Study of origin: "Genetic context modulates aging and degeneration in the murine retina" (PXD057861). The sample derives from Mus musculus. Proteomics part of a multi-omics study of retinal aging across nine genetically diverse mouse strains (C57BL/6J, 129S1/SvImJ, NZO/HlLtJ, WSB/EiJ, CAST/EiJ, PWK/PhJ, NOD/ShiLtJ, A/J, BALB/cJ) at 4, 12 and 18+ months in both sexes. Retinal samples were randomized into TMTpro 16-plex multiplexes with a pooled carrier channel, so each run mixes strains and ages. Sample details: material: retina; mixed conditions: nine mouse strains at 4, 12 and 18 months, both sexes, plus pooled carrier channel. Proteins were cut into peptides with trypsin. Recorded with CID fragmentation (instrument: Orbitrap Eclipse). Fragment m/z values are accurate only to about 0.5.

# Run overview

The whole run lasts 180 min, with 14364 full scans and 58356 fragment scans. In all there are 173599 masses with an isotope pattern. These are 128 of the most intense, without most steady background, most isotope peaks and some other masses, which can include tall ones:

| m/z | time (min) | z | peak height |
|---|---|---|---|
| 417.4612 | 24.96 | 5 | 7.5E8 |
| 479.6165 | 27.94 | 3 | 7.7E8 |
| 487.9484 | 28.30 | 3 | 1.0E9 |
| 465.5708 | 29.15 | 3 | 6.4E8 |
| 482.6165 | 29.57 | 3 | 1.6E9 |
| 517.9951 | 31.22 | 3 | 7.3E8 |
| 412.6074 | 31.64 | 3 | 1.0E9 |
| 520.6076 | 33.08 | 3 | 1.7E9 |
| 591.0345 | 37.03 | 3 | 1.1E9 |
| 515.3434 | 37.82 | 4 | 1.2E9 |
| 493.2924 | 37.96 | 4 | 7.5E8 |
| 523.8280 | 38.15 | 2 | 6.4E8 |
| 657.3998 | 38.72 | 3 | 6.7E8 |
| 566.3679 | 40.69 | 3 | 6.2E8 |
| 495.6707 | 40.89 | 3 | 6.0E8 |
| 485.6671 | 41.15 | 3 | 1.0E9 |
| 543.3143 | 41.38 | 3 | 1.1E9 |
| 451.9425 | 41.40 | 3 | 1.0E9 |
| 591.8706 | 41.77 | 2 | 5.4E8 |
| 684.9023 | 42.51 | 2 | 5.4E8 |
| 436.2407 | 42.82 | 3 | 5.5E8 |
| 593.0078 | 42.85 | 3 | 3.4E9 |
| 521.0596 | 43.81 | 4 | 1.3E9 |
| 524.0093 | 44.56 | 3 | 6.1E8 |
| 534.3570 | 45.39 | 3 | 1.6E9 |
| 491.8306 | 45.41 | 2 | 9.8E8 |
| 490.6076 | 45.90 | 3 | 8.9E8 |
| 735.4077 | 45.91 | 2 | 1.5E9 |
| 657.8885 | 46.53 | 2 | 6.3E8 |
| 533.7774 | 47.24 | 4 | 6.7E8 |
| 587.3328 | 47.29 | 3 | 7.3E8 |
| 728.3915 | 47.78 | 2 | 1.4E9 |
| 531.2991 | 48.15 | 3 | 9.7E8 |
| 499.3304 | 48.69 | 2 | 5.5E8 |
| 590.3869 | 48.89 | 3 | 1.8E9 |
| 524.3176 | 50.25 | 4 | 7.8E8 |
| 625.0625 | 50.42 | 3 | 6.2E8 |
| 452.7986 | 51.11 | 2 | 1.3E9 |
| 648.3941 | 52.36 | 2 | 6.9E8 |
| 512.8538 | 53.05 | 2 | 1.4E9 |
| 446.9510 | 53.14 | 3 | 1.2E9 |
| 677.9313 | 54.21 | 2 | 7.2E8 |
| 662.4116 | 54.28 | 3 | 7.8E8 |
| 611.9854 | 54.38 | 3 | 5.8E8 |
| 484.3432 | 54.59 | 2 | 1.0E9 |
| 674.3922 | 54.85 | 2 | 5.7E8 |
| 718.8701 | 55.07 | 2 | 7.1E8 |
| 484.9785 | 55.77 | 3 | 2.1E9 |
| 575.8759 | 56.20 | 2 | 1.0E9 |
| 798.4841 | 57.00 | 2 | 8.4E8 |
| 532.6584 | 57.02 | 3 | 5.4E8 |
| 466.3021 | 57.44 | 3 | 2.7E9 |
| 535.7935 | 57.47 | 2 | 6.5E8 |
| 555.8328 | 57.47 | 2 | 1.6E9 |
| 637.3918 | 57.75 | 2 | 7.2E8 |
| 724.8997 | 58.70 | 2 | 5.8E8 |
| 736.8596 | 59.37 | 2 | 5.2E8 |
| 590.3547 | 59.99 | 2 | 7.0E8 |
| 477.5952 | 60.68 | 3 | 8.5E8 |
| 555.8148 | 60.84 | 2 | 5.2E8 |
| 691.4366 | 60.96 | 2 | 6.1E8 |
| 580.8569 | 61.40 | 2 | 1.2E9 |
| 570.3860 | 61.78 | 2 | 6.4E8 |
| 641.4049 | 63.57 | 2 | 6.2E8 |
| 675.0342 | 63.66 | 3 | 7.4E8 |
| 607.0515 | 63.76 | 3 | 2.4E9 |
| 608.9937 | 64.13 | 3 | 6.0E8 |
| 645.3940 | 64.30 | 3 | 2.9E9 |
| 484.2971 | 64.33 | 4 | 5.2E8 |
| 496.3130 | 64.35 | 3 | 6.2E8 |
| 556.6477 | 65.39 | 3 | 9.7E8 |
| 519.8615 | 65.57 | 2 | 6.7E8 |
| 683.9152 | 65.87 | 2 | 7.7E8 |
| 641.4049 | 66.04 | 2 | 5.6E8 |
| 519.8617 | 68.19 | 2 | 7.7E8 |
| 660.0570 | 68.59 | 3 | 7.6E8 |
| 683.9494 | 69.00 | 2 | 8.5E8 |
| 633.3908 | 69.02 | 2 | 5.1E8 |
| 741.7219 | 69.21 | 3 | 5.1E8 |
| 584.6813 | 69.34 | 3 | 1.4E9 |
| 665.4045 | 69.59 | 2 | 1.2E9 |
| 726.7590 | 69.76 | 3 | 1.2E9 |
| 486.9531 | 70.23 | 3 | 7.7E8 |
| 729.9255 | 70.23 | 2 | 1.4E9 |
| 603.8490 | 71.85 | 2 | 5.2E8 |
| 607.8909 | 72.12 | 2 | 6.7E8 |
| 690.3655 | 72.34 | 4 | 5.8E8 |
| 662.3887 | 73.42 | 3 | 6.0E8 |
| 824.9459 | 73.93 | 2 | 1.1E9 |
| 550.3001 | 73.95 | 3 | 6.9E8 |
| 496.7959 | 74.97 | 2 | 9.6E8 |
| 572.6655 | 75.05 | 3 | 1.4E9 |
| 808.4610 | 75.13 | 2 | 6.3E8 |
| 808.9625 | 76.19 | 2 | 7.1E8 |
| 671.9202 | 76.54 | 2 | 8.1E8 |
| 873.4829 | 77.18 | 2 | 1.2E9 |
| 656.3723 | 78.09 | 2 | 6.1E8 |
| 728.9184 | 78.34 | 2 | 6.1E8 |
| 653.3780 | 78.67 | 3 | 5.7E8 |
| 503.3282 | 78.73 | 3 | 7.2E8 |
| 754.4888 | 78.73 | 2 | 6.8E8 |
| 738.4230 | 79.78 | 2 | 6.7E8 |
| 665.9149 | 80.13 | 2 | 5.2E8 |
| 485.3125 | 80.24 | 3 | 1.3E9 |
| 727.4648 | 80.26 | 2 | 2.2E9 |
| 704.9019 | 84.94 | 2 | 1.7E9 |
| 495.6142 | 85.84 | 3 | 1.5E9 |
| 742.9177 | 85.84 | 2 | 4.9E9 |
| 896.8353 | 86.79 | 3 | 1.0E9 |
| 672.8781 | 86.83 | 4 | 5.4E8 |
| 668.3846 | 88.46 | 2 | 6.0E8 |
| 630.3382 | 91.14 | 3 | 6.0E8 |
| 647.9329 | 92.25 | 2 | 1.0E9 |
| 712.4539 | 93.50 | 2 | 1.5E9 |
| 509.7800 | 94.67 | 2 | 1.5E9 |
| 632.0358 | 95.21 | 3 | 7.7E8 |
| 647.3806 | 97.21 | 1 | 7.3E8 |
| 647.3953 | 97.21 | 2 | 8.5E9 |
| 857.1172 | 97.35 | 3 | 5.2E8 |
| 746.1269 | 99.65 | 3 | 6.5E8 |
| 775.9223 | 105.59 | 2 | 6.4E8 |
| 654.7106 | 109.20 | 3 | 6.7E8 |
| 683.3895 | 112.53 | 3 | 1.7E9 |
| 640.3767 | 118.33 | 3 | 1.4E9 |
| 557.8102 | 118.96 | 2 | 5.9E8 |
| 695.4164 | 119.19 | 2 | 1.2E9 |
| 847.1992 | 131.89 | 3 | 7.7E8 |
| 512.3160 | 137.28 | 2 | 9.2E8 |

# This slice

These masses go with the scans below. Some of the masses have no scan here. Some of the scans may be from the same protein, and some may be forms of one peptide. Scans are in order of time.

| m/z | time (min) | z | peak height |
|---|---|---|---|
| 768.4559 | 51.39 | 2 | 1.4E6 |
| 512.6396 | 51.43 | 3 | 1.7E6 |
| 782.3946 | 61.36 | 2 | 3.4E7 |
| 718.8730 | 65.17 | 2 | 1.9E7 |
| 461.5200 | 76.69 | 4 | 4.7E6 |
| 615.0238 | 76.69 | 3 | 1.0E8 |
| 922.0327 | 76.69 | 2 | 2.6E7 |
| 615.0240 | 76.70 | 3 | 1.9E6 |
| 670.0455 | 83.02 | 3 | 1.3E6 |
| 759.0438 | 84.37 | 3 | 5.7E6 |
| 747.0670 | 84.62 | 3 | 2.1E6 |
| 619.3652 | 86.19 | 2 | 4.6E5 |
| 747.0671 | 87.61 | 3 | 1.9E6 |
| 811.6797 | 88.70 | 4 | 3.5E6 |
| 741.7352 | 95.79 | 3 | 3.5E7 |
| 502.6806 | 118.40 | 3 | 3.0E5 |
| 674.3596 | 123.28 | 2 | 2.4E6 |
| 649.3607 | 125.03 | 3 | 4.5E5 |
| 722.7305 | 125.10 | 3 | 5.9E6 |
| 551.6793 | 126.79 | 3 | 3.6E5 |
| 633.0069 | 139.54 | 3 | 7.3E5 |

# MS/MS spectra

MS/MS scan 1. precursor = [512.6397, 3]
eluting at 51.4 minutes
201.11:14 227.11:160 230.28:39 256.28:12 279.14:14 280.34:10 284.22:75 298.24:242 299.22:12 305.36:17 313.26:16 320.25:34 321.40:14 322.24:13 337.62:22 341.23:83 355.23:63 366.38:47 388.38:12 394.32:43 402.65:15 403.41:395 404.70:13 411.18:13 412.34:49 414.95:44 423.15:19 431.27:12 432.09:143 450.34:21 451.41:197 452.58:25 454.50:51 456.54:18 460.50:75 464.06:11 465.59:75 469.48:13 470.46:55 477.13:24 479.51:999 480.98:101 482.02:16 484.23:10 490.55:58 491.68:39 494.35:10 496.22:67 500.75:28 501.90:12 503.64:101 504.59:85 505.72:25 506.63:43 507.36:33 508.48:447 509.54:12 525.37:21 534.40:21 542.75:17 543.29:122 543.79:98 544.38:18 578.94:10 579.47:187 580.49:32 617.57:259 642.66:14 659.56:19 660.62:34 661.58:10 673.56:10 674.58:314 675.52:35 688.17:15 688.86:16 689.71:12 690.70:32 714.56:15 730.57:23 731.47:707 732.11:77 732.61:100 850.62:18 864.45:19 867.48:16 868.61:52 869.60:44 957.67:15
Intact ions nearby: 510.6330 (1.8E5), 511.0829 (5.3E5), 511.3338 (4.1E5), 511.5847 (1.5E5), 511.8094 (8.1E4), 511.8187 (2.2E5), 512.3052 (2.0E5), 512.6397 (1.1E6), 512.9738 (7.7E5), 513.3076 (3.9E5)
Peptide: [+304.2071]-AQIGGPEAGK[+304.2071] (0.99)
Protein: Heat shock protein beta-1 (Hspb1, P14602)
Explained peaks:
| m/z | ion |
|---|---|
| 479.51 | b7++ |
| 731.47 | b5+ |
| 508.48 | y2+ |
| 403.41 | y5++ |
| 674.58 | b4+ |
| 617.57 | b3+ |
| 451.41 | y1+ |
| 579.47 | y3+ |
| 432.09 | y6++ |
| 543.29 | b9++ |
| 460.50 | y7++ |
| 490.55 | y2-H2O+ |
| 366.38 | b5++ |
| 414.95 | b6++ |
| 675.52 | b4+ isotope |
| 580.49 | y3+ isotope |
| 452.58 | y1+ isotope |
| 534.40 | b9-H2O++ |
| 509.54 | y2+ isotope |

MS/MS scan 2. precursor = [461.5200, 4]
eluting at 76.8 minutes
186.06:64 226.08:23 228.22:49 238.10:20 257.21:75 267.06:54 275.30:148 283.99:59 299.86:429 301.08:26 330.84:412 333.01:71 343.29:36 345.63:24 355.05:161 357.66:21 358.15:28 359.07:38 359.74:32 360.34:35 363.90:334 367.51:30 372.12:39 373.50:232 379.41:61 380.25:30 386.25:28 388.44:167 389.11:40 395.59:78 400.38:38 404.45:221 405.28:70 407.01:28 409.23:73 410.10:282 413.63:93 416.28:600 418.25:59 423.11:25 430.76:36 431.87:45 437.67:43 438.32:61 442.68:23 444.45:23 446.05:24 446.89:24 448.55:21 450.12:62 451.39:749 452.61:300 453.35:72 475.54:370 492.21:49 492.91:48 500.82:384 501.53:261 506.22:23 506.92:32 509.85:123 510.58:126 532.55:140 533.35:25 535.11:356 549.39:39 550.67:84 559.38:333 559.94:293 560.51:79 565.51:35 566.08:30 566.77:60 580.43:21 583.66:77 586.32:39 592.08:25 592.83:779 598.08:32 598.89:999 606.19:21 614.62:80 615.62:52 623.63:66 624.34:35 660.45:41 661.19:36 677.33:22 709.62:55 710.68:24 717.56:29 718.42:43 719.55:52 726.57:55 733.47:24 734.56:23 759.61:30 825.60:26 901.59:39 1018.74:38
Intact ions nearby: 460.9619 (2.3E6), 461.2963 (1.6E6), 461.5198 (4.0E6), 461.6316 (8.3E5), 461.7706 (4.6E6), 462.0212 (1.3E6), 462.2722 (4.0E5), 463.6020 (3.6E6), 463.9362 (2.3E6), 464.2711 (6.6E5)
Peptide: [+304.2071]-VAGQDGSVVQFK[+304.2071] (0.99)
Protein: Small ubiquitin-related modifier 3 (Sumo3, Q9Z172) (or a close relative)
Explained peaks:
| m/z | ion |
|---|---|
| 592.83 | y8++ |
| 451.39 | y1+ |
| 299.86 | y2++ |
| 500.82 | b8-H2O++ |
| 475.54 | b2+ |
| 535.11 | y7++ |
| 363.90 | y3++ |
| 559.38 | b9++ |
| 404.45 | b1+ |
| 388.44 | b5++ |
| 532.55 | b3+ |
| 509.85 | b8++ |
| 413.63 | y4++ |
| 550.67 | b9-H2O++ |
| 405.28 | b1+ isotope |
| 726.57 | y3+ |
| 1018.74 | b8+ |
| 825.60 | y4+ |
| 533.35 | b3+ isotope |

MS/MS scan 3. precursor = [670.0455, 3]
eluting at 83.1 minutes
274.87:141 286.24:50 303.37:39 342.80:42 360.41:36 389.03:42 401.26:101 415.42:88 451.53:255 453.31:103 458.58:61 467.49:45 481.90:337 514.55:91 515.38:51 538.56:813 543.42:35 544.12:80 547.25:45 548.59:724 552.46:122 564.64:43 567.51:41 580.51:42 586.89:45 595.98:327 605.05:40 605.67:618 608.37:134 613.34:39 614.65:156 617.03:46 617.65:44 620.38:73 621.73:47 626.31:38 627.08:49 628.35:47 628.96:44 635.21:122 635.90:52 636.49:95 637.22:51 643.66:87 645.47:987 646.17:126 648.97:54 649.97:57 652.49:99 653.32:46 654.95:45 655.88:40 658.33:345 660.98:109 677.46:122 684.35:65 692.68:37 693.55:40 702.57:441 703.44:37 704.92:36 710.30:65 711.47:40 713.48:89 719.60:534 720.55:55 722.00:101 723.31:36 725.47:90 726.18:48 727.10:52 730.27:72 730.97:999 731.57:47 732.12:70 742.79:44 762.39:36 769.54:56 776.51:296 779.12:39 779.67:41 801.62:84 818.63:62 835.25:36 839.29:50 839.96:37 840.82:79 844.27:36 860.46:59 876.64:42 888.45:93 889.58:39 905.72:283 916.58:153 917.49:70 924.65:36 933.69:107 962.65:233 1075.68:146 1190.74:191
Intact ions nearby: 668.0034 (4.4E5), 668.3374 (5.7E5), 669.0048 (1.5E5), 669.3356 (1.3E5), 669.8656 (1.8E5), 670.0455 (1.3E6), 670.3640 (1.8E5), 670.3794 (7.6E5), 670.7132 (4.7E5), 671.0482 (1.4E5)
Peptide: [+304.2071]-SDGIVEGIDVNGPK[+304.2071] (0.99)
Protein: UBX domain-containing protein 7 (Ubxn7, Q6P5G6)
Explained peaks:
| m/z | ion |
|---|---|
| 730.97 | b12++ |
| 645.47 | b10++ |
| 538.56 | b8++ |
| 548.59 | y2+ |
| 605.67 | y3+ |
| 719.60 | y4+ |
| 702.57 | b11++ |
| 481.90 | b7++ |
| 595.98 | b9++ |
| 776.51 | b5+ |
| 905.72 | b6+ |
| 451.53 | y1+ |
| 962.65 | b7+ |
| 1190.74 | b9+ |
| 916.58 | y6-NH3+ |
| 1075.68 | b8+ |
| 274.87 | y2++ |
| 677.46 | b4+ |
| 552.46 | y8++ |
| 933.69 | y6+ |
| 722.00 | b12-H2O++ |
| 636.49 | b10-H2O++ |
| 801.62 | y5-NH3+ |
| 917.49 | y6-NH3+ isotope |
| 818.63 | y5+ |
| 720.55 | y4+ isotope |
| 617.03 | y9++ |

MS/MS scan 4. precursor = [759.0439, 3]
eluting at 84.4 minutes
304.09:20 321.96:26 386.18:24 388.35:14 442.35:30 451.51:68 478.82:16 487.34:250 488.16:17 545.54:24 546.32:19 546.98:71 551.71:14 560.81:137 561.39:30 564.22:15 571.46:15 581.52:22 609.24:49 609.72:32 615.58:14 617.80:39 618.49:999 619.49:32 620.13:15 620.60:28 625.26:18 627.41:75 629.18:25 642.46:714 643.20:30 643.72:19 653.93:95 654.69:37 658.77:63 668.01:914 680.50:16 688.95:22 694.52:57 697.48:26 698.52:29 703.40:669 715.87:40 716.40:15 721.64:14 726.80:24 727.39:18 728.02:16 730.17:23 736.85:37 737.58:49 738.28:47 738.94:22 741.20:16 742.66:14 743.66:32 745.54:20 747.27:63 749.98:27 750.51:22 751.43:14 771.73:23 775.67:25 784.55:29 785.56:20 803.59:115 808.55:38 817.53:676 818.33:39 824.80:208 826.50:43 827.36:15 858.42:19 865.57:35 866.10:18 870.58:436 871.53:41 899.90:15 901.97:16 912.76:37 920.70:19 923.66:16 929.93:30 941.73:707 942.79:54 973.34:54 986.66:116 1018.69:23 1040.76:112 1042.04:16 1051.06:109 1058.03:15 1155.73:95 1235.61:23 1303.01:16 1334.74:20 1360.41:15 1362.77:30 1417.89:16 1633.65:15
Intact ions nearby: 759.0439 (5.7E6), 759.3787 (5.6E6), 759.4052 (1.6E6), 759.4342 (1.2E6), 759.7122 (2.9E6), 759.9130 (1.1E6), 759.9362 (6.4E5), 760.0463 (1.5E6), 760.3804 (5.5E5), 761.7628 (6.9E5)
Peptide: [+304.2071]-HEAESDFDVADLPQLER (0.99)
Protein: Regulator of G-protein signaling 9-binding protein (Rgs9bp, Q148R9)
Explained peaks:
| m/z | ion |
|---|---|
| 618.49 | b8++ |
| 668.01 | b9++ |
| 642.46 | y5+ or b3+ |
| 941.73 | y8+ |
| 817.53 | y14++ or b12++ |
| 703.40 | b10++ |
| 870.58 | y7+ |
| 487.34 | b6++ |
| 560.81 | b7++ |
| 986.66 | b15++ |
| 1040.76 | y9+ |
| 1051.06 | b16++ |
| 1155.73 | y10+ |
| 694.52 | b10-H2O++ |
| 942.79 | y8+ isotope |
| 737.58 | y6-H2O+ |
| 871.53 | y7+ isotope |
| 442.35 | b1+ |
| 545.54 | y4+ |
| 1235.61 | b8+ |
| 1334.74 | b9+ |

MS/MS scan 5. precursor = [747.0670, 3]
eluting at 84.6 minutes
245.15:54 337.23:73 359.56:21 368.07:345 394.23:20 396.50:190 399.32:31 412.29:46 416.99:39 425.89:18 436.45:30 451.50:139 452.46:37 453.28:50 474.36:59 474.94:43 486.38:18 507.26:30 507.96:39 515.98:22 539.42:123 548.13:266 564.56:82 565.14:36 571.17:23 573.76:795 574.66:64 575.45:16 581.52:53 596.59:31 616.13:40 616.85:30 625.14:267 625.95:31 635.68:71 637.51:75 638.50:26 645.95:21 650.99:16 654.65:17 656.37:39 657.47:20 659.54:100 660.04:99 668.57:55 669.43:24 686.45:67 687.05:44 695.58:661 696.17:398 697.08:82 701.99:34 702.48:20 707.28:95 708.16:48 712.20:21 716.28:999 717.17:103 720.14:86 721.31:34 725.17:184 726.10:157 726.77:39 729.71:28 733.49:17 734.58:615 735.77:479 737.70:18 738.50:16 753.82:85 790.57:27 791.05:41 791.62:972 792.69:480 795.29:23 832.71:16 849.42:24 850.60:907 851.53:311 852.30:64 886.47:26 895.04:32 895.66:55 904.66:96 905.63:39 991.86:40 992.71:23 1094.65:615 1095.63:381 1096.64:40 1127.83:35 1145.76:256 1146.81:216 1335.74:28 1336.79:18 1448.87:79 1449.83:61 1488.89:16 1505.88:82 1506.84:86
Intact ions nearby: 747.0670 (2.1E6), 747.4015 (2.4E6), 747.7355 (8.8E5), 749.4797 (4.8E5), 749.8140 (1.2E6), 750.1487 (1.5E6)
Peptide: [+304.2071]-MAQTNPM[+15.9949]PGSLGPWK[+304.2071] (0.99)
Protein: Beta-A3/A1 crystallin protein (Cryba1, Q9QXC6)
Explained peaks:
| m/z | ion |
|---|---|
| 716.28 | b11-H2O++ |
| 791.62 | y4+ |
| 850.60 | b5+ |
| 573.76 | y8++ |
| 695.58 | y10++ |
| 734.58 | y3+ |
| 1094.65 | b7+ |
| 792.69 | y4+ isotope |
| 1095.63 | b7+ isotope |
| 368.07 | y3++ |
| 851.53 | b5+ isotope |
| 625.14 | b9++ |
| 548.13 | b7++ |
| 1145.76 | y8+ |
| 1146.81 | y8+ isotope |
| 396.50 | y4++ |
| 725.17 | b11++ |
| 451.50 | y1+ |
| 659.54 | b10-H2O++ |
| 904.66 | y5+ |
| 1506.84 | b12+ isotope |
| 753.82 | b12++ |
| 1505.88 | b12+ |
| 564.56 | y8-H2O++ |
| 1448.87 | b11+ |
| 637.51 | y2+ |
| 1449.83 | b11+ isotope |
| 668.57 | b10++ |
| 991.86 | y6+ |
| 905.63 | y5+ isotope |
| 452.46 | y1+ isotope |
| 895.04 | b14++ |
| 596.59 | b8++ |
| 436.45 | b1+ |
| 1335.74 | b10+ |
| 638.50 | y2+ isotope |
| 992.71 | y6+ isotope |
| 1336.79 | b10+ isotope |

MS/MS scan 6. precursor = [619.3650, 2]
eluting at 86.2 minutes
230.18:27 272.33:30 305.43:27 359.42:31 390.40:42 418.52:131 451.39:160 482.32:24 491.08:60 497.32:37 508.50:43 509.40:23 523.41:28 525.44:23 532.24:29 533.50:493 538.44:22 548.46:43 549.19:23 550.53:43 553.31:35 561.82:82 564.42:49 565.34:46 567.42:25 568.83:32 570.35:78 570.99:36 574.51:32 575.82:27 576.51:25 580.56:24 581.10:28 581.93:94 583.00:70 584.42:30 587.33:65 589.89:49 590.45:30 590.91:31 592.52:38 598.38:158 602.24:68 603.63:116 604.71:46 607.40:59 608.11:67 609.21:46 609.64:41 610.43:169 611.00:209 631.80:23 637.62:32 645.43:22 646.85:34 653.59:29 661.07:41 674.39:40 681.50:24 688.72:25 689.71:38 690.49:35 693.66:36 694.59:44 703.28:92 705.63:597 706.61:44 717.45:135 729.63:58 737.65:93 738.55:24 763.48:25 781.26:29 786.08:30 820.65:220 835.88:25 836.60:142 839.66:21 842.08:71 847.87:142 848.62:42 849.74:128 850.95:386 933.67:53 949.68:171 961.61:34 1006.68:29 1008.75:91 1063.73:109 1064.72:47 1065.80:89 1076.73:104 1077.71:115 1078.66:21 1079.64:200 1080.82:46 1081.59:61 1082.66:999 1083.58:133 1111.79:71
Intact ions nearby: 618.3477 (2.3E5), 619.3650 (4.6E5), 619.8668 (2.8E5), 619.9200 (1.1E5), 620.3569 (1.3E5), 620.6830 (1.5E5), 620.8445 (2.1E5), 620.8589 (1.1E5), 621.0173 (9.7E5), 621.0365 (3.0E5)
Peptide: [+304.2071]-IDGFVLNR (0.99)
Protein: Lambda-crystallin homolog (Cryl1, Q99KP3)
Explained peaks:
| m/z | ion |
|---|---|
| 705.63 | y6+ |
| 533.50 | b2+ |
| 820.65 | y7+ |
| 949.68 | b6+ |
| 610.43 | precursor-H2O++ |
| 836.60 | b5+ |
| 418.52 | b1+ |
| 1063.73 | b7+ |
| 737.65 | b4+ |
| 1064.72 | b7+ isotope |
| 706.61 | y6+ isotope |
| 390.40 | a1+ |
| 590.45 | b3+ |
| 272.33 | y2-NH3+ |
| 738.55 | b4+ isotope |

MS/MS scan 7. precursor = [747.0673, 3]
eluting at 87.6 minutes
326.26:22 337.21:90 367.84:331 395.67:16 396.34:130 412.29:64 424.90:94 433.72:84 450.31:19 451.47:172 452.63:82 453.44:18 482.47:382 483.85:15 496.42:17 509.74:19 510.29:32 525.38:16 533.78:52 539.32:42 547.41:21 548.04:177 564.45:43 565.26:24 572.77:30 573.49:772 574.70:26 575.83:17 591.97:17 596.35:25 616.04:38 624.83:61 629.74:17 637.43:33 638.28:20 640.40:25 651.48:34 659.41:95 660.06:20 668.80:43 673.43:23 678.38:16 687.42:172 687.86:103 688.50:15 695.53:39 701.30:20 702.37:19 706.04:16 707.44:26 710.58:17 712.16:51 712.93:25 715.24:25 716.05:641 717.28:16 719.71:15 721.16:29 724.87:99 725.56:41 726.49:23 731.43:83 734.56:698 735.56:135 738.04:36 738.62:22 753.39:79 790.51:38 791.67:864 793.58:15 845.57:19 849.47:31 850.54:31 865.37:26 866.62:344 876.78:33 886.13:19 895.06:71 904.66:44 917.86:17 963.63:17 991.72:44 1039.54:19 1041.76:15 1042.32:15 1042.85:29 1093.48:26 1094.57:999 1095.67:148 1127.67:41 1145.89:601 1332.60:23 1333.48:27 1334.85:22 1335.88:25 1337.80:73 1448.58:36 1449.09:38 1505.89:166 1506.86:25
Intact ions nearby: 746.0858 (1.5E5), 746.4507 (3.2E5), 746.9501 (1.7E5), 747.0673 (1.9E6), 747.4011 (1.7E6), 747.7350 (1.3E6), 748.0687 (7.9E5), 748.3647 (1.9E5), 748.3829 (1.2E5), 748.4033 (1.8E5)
Same precursor as scan 5, but 3 min later. A modification may sit on another residue here, which would move the fragments between the two sites. Recurring here: that scan's y3+, y3++, y4+, y4++, y5+, y6+, y8+ and y8++.
Peptide: [+304.2071]-M[+15.9949]AQTNPMPGSLGPWK[+304.2071] (0.99)
Protein: Beta-A3/A1 crystallin protein (Cryba1, Q9QXC6)
Explained peaks:
| m/z | ion |
|---|---|
| 1094.57 | b7+ |
| 791.67 | y4+ |
| 573.49 | y8++ |
| 734.56 | y3+ |
| 716.05 | b11-H2O++ |
| 1145.89 | y8+ |
| 482.47 | b6++ |
| 866.62 | b5+ |
| 367.84 | y3++ |
| 548.04 | b7++ |
| 687.42 | y10++ |
| 451.47 | y1+ |
| 1505.89 | b12+ |
| 1095.67 | b7+ isotope |
| 396.34 | y4++ |
| 724.87 | b11++ |
| 659.41 | b10-H2O++ |
| 904.66 | y5+ |
| 991.72 | y6+ |
| 616.04 | b9-H2O++ |
| 651.48 | b3+ |
| 1335.88 | b10+ |
| 1506.86 | b12+ isotope |
| 963.63 | b6+ |

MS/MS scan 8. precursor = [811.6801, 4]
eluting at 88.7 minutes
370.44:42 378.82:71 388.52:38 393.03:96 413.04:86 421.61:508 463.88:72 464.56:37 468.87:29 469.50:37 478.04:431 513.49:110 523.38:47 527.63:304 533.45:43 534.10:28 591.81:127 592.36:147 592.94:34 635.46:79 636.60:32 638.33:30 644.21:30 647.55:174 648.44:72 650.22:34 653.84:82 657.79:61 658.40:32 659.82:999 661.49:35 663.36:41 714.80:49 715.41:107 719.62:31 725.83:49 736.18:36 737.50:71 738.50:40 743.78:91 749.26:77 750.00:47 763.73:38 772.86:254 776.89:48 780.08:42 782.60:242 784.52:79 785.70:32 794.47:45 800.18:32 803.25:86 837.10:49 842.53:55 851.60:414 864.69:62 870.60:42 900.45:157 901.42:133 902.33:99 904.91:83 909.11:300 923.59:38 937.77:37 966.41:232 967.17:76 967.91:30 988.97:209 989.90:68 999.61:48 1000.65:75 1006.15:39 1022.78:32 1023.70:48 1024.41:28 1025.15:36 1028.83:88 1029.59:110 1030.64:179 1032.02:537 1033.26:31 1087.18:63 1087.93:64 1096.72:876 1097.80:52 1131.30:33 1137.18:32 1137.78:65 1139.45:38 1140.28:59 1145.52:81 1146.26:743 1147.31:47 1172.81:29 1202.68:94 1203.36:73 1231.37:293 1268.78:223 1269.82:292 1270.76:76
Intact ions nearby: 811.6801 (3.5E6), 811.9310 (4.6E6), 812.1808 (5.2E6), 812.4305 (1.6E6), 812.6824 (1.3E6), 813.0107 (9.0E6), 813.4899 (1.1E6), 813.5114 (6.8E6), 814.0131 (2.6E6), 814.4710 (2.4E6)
Peptide: [+304.2071]-VENHGLVEMDDK[+304.2071]PTAVYTISNFR (0.99)
Protein: Interphotoreceptor matrix proteoglycan 2 (Impg2, Q80XH2)
Explained peaks:
| m/z | ion |
|---|---|
| 659.82 | b12+++ |
| 1032.02 | y15++ |
| 421.61 | b5++ |
| 478.04 | b6++ |
| 527.63 | b7++ |
| 772.86 | b11++ |
| 966.41 | y14++ |
| 1268.78 | y11+ |
| 988.97 | b12++ |
| 647.55 | b3+ |
| 900.45 | y7+ |
| 591.81 | b8++ |
| 393.03 | b4++ |
| 904.91 | y21+++ |
| 1145.52 | y17++ |
| 784.52 | b4+ |
| 648.44 | b3+ isotope |
| 737.50 | y6+ |
| 999.61 | y8+ |
| 523.38 | y4+ |
| 533.45 | b2+ |
| 738.50 | y6+ isotope |
| 785.70 | b4+ isotope |

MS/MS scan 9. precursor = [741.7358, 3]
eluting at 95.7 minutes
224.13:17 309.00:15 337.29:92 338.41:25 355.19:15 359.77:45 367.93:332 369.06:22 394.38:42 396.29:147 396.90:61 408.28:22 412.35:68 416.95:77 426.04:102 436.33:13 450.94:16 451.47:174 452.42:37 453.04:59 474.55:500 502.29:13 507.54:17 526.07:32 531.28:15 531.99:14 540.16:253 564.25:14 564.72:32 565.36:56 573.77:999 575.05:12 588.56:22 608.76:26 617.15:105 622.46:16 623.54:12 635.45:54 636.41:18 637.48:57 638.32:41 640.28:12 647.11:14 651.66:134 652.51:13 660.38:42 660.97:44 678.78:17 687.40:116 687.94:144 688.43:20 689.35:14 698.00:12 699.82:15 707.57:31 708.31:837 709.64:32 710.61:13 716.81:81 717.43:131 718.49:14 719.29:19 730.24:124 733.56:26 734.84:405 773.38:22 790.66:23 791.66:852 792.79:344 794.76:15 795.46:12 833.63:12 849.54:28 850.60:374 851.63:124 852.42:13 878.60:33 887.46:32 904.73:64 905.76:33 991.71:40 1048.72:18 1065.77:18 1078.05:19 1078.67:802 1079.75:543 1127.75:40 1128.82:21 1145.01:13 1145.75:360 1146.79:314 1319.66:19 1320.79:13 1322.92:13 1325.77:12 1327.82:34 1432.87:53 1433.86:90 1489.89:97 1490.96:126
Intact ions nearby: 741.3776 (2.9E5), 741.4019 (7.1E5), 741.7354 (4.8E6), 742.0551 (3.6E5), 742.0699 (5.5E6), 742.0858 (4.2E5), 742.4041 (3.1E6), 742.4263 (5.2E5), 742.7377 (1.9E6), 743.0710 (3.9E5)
Against scan 5, the neutral mass is about 15.99 Da lighter. The peaks in common include that scan's y2+, y3++, y4+, y4++, y5+, y6+, y8+ and y8++. Shifted by that mass, divided by the ion's charge: scan 5's b7+ to 1078.67, b7++ to 540.16, b8++ to 588.56, b9++ to 617.15, b10++ to 660.38.
Peptide: [+304.2071]-MAQTNPMPGSLGPWK[+304.2071] (0.99)
Protein: Beta-A3/A1 crystallin protein (Cryba1, Q9QXC6)
Explained peaks:
| m/z | ion |
|---|---|
| 573.77 | y8++ |
| 791.66 | y4+ |
| 708.31 | b11-H2O++ |
| 1078.67 | b7+ |
| 1079.75 | b7+ isotope |
| 474.55 | b6++ |
| 850.60 | b5+ |
| 1145.75 | y8+ |
| 792.79 | y4+ isotope |
| 367.93 | y3++ |
| 1146.79 | y8+ isotope |
| 540.16 | b7++ |
| 451.47 | y1+ |
| 396.29 | y4++ |
| 651.66 | b10-H2O++ |
| 851.63 | b5+ isotope |
| 687.40 | y10++ |
| 617.15 | b9++ |
| 426.04 | b5++ |
| 1489.89 | b12+ |
| 716.81 | b11++ |
| 904.73 | y5+ |
| 453.04 | y5++ |
| 637.48 | y2+ |
| 635.45 | b3+ |
| 1432.87 | b11+ |
| 660.38 | b10++ |
| 1127.75 | y8-H2O+ |
| 991.71 | y6+ |
| 452.42 | y1+ isotope |
| 905.76 | y5+ isotope |
| 588.56 | b8++ |
| 1048.72 | y7+ |
| 636.41 | b3+ isotope |

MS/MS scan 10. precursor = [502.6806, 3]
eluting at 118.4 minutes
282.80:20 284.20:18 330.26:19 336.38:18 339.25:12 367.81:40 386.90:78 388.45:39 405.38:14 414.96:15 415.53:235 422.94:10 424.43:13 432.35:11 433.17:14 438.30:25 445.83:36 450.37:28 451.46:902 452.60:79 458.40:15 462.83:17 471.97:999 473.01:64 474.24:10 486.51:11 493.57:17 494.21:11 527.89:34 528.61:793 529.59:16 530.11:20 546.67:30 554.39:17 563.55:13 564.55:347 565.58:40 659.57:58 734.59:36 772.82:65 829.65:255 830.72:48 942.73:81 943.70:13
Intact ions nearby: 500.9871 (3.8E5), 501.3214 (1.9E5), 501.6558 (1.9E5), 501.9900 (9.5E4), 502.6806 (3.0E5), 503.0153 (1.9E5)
Peptide: [+304.2071]-QLLIGLLK[+304.2071] (0.99)
Protein: Syndetin (Vps50, Q8CI71)
Explained peaks:
| m/z | ion |
|---|---|
| 471.97 | b6++ |
| 451.46 | y1+ |
| 528.61 | b7++ |
| 564.55 | y2+ |
| 829.65 | b5+ |
| 415.53 | b5++ |
| 942.73 | b6+ |
| 452.60 | y1+ isotope |
| 386.90 | b4++ |
| 565.58 | y2+ isotope |
| 367.81 | y4++ |
| 734.59 | y4+ |
| 282.80 | y2++ |
| 943.70 | b6+ isotope |

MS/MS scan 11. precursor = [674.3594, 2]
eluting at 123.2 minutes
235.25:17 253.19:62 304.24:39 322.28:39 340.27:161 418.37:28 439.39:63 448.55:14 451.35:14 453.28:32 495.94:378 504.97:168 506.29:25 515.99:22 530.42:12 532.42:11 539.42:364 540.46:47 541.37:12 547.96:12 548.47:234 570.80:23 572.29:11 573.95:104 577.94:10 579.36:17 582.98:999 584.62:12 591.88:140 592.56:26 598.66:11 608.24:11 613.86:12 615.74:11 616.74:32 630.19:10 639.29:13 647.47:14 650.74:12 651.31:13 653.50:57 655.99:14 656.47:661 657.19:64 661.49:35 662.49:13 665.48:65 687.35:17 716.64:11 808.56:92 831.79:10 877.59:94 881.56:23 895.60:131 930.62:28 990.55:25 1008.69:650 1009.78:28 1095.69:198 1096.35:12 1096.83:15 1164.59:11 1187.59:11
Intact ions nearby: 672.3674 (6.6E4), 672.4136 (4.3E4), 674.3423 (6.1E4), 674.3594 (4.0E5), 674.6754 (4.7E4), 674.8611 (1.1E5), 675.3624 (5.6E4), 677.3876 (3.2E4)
Peptide: [+304.2071]-INEFSISSF (0.99)
Protein: Fibromodulin (Fmod, P50608)
Explained peaks:
| m/z | ion |
|---|---|
| 1008.69 | b6+ |
| 1095.69 | b7+ |
| 340.27 | y3+ |
| 895.60 | b5+ |
| 877.59 | b5-H2O+ |
| 808.56 | b4+ |
| 665.48 | precursor-H2O++ |
| 253.19 | y2+ |
| 322.28 | y3-H2O+ |
| 661.49 | b3+ |
| 453.28 | y4+ |
| 418.37 | b1+ |
| 930.62 | y8+ |
| 1009.78 | b6+ isotope |
| 990.55 | b6-H2O+ |
| 662.49 | b3+ isotope |

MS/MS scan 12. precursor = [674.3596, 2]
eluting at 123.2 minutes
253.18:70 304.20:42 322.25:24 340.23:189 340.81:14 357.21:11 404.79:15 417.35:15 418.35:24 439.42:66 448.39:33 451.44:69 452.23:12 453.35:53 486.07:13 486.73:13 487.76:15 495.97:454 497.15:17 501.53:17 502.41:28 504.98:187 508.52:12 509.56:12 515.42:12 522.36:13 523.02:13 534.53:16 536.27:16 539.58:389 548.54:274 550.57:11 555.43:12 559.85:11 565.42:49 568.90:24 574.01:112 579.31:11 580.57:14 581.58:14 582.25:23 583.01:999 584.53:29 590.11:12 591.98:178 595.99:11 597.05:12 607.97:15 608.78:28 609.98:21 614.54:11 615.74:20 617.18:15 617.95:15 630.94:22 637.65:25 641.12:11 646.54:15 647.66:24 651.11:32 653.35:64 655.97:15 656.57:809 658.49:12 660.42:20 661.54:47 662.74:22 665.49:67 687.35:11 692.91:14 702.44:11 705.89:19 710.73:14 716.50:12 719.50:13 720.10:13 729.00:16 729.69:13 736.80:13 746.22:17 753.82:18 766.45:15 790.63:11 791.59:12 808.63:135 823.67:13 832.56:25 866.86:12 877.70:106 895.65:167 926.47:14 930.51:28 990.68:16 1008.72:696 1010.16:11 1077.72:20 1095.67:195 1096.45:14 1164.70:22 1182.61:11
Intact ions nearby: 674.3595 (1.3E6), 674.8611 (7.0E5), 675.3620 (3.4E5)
Same precursor as scan 11 and at about the same time. Shared peaks include that scan's b4+, b5+, b6+, b7+, y2+, y3+, y4+ and y8+.
Peptide: [+304.2071]-INEFSISSF (0.99)
Protein: Fibromodulin (Fmod, P50608)
Explained peaks:
| m/z | ion |
|---|---|
| 1008.72 | b6+ |
| 1095.67 | b7+ |
| 340.23 | y3+ |
| 895.65 | b5+ |
| 808.63 | b4+ |
| 877.70 | b5-H2O+ |
| 253.18 | y2+ |
| 665.49 | precursor-H2O++ |
| 453.35 | y4+ |
| 661.54 | b3+ |
| 930.51 | y8+ |
| 418.35 | b1+ |
| 322.25 | y3-H2O+ |
| 1164.70 | b8-H2O+ |

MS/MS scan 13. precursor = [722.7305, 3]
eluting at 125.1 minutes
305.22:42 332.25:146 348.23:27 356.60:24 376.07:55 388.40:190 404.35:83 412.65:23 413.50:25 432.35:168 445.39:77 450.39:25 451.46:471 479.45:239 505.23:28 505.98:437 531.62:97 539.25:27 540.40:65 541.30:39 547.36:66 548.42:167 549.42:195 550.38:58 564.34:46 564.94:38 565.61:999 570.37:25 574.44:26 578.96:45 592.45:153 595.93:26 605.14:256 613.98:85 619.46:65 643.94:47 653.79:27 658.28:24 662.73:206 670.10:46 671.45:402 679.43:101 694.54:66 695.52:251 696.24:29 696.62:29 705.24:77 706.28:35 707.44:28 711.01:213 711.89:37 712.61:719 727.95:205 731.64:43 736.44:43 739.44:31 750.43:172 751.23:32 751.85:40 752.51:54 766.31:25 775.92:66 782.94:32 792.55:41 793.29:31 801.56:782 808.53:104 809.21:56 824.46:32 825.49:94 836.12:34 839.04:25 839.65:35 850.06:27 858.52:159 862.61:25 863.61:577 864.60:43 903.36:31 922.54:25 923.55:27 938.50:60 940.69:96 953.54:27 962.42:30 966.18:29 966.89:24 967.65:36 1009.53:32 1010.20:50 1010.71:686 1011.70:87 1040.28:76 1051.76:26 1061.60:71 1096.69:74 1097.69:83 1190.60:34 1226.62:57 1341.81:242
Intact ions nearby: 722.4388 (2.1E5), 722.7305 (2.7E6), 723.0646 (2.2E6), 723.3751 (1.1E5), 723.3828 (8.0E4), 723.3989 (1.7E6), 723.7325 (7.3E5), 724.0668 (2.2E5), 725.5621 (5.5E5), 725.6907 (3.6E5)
Peptide: [+304.2071]-VTNMLFSEDLFNK[+304.2071] (0.99)
Protein: Interphotoreceptor matrix proteoglycan 2 (Impg2, Q80XH2)
Explained peaks:
| m/z | ion |
|---|---|
| 565.61 | y2+ |
| 801.56 | b11++ |
| 712.61 | y3+ |
| 1010.71 | b6+ |
| 863.61 | b5+ |
| 451.46 | y1+ |
| 505.98 | b6++ |
| 671.45 | b9++ |
| 605.14 | b8-H2O++ |
| 695.52 | y3-NH3+ |
| 1341.81 | b9+ |
| 662.73 | b9-H2O++ |
| 727.95 | b10++ |
| 549.42 | b7++ |
| 750.43 | b4+ |
| 432.35 | b5++ |
| 548.42 | y2-NH3+ |
| 858.52 | b12++ |
| 808.53 | y4-NH3+ |
| 940.69 | y5+ |
| 825.49 | y4+ |
| 1011.70 | b6+ isotope |
| 613.98 | b8++ |
| 1097.69 | b7+ |
| 404.35 | b1+ |
| 694.54 | y3-H2O+ |
| 619.46 | b3+ |
| 578.96 | y7++ |
| 864.60 | b5+ isotope |
| 751.23 | b4+ isotope |

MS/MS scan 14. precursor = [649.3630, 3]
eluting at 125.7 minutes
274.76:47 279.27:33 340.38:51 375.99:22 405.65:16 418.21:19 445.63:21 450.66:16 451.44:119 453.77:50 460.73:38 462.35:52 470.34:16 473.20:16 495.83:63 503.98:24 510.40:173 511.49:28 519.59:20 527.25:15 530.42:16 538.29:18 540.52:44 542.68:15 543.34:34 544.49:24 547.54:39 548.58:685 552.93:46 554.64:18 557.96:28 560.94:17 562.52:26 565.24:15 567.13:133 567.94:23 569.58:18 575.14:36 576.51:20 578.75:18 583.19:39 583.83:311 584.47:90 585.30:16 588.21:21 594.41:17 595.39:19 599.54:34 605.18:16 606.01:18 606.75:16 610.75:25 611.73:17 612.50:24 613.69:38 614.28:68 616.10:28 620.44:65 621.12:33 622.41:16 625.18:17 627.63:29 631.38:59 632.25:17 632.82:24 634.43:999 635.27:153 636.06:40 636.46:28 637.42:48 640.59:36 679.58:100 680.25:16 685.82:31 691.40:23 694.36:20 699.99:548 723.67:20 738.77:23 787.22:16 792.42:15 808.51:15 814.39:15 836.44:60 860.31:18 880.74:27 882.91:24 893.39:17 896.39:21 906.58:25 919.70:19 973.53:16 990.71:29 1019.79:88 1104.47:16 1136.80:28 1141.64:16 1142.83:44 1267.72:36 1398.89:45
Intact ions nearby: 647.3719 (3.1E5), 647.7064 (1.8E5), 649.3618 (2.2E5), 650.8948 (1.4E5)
Peptide: [+304.2071]-ILDC[+57.0215]LANYMPK[+304.2071] (0.99)
Protein: AP-1 complex subunit beta-1 (Ap1b1, O35643)
Explained peaks:
| m/z | ion |
|---|---|
| 634.43 | b8++ |
| 548.58 | y2+ |
| 699.99 | b9++ |
| 451.44 | y1+ |
| 679.58 | y3+ |
| 552.93 | b7++ |
| 1398.89 | b9+ |
| 1267.72 | b8+ |
| 990.71 | b6+ |

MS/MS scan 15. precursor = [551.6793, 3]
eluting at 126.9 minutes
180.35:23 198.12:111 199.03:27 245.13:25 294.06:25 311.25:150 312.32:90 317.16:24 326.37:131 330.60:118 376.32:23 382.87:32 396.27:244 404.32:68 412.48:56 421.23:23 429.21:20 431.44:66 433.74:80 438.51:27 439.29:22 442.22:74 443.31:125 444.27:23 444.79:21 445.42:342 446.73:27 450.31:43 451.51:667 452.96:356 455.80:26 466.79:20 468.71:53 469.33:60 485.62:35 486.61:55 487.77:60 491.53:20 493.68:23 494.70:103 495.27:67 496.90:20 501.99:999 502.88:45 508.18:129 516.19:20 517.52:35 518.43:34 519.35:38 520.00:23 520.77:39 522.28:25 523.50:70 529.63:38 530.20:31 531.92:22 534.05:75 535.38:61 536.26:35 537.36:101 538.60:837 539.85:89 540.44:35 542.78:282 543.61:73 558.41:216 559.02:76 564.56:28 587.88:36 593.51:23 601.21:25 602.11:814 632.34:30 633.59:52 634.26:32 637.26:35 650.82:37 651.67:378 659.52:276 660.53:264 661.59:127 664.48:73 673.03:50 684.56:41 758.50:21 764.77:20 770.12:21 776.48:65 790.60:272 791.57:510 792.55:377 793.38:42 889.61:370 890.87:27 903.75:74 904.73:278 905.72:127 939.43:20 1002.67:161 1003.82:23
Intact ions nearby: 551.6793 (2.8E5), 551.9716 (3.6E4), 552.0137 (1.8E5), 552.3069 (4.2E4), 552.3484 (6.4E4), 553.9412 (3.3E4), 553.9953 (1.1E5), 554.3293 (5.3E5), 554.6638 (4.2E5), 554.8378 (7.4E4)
Peptide: [+304.2071]-WLGDLILSK[+304.2071] (0.99)
Protein: Polycomb protein EED (Eed, Q921E6)
Explained peaks:
| m/z | ion |
|---|---|
| 501.99 | b6++ |
| 538.60 | y2+ |
| 602.11 | b8++ |
| 451.51 | y1+ |
| 651.67 | y3+ |
| 889.61 | b5+ |
| 445.42 | b5++ |
| 558.41 | b7++ |
| 1002.67 | b6+ |
| 326.37 | y3++ |
| 776.48 | b4+ |
| 1003.82 | b6+ isotope |
| 764.77 | y4+ |
| 491.53 | b1+ |

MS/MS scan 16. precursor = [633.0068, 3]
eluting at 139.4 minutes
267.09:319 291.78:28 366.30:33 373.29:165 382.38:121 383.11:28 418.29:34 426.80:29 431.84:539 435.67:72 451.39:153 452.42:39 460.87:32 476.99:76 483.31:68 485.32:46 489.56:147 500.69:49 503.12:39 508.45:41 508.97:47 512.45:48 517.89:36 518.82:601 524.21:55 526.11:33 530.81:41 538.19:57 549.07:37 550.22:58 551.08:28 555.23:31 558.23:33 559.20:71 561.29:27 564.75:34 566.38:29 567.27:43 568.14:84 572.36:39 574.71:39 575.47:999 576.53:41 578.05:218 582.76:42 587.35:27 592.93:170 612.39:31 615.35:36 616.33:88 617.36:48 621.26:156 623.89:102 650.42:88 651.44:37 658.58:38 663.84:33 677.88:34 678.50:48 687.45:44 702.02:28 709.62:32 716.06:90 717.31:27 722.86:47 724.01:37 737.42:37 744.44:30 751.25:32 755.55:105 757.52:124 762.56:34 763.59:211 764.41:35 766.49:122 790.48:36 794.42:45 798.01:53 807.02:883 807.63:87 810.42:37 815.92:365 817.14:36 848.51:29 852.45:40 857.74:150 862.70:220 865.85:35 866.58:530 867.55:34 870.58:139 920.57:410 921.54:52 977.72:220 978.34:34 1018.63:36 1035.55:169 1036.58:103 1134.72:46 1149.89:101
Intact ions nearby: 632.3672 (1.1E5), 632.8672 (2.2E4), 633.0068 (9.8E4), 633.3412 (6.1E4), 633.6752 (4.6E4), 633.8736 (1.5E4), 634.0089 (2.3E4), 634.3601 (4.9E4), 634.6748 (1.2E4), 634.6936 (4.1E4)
Peptide: [+304.2071]-IMTLVDPNGQGTVTF (0.90)
Protein: Alpha-actinin-2 (Actn2, Q9JI91)
Explained peaks:
| m/z | ion |
|---|---|
| 807.02 | b13-H2O++ |
| 431.84 | b5++ |
| 866.58 | b14++ |
| 920.57 | y9+ |
| 815.92 | b13++ |
| 267.09 | y2+ |
| 862.70 | b5+ |
| 977.72 | b6+ |
| 763.59 | b4+ |
| 1035.55 | y10+ |
| 857.74 | b14-H2O++ |
| 489.56 | b6++ |
| 757.52 | b12-H2O++ |
| 766.49 | b12++ |
| 382.38 | b4++ |
| 1036.58 | y10+ isotope |
| 716.06 | b11++ |
| 650.42 | b3+ |
| 921.54 | y9+ isotope |
| 1134.72 | y11+ |
| 651.44 | b3+ isotope |
| 764.41 | b4+ isotope |
| 366.30 | y3+ |

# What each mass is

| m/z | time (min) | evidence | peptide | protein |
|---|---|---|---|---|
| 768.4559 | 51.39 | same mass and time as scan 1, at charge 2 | [+304.2071]-AQIGGPEAGK[+304.2071] | Hspb1 |
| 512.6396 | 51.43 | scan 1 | [+304.2071]-AQIGGPEAGK[+304.2071] | Hspb1 |
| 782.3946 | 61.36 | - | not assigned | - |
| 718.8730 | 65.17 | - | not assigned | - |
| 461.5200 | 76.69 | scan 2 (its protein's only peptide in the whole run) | [+304.2071]-VAGQDGSVVQFK[+304.2071] | Sumo3 (or a close relative) (rests on one peptide) |
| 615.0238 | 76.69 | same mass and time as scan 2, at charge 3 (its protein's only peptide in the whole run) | [+304.2071]-VAGQDGSVVQFK[+304.2071] | Sumo3 (or a close relative) (rests on one peptide) |
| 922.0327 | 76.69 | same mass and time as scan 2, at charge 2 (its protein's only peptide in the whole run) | [+304.2071]-VAGQDGSVVQFK[+304.2071] | Sumo3 (or a close relative) (rests on one peptide) |
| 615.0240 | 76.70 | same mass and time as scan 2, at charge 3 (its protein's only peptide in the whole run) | [+304.2071]-VAGQDGSVVQFK[+304.2071] | Sumo3 (or a close relative) (rests on one peptide) |
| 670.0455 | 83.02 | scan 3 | [+304.2071]-SDGIVEGIDVNGPK[+304.2071] | Ubxn7 |
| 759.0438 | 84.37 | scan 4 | [+304.2071]-HEAESDFDVADLPQLER | Rgs9bp |
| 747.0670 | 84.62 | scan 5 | [+304.2071]-MAQTNPM[+15.9949]PGSLGPWK[+304.2071] | Cryba1 |
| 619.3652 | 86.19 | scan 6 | [+304.2071]-IDGFVLNR | Cryl1 |
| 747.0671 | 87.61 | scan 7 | [+304.2071]-M[+15.9949]AQTNPMPGSLGPWK[+304.2071] | Cryba1 |
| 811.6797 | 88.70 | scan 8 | [+304.2071]-VENHGLVEMDDK[+304.2071]PTAVYTISNFR | Impg2 |
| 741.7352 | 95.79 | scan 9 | [+304.2071]-MAQTNPMPGSLGPWK[+304.2071] | Cryba1 |
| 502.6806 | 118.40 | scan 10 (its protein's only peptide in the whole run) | [+304.2071]-QLLIGLLK[+304.2071] | Vps50 (rests on one peptide) |
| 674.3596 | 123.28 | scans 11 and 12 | [+304.2071]-INEFSISSF | Fmod |
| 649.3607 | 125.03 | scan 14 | [+304.2071]-ILDC[+57.0215]LANYMPK[+304.2071] | Ap1b1 |
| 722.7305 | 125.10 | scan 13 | [+304.2071]-VTNMLFSEDLFNK[+304.2071] | Impg2 |
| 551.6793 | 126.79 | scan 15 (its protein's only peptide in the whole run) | [+304.2071]-WLGDLILSK[+304.2071] | Eed (rests on one peptide) |
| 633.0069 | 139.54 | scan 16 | [+304.2071]-IMTLVDPNGQGTVTF | Actn2 |

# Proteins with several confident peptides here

- Scans 8 and 13: 2 peptides of Interphotoreceptor matrix proteoglycan 2 (Impg2, Q80XH2). These scans cover residues 329-351 and 910-922 of its 1243 residues.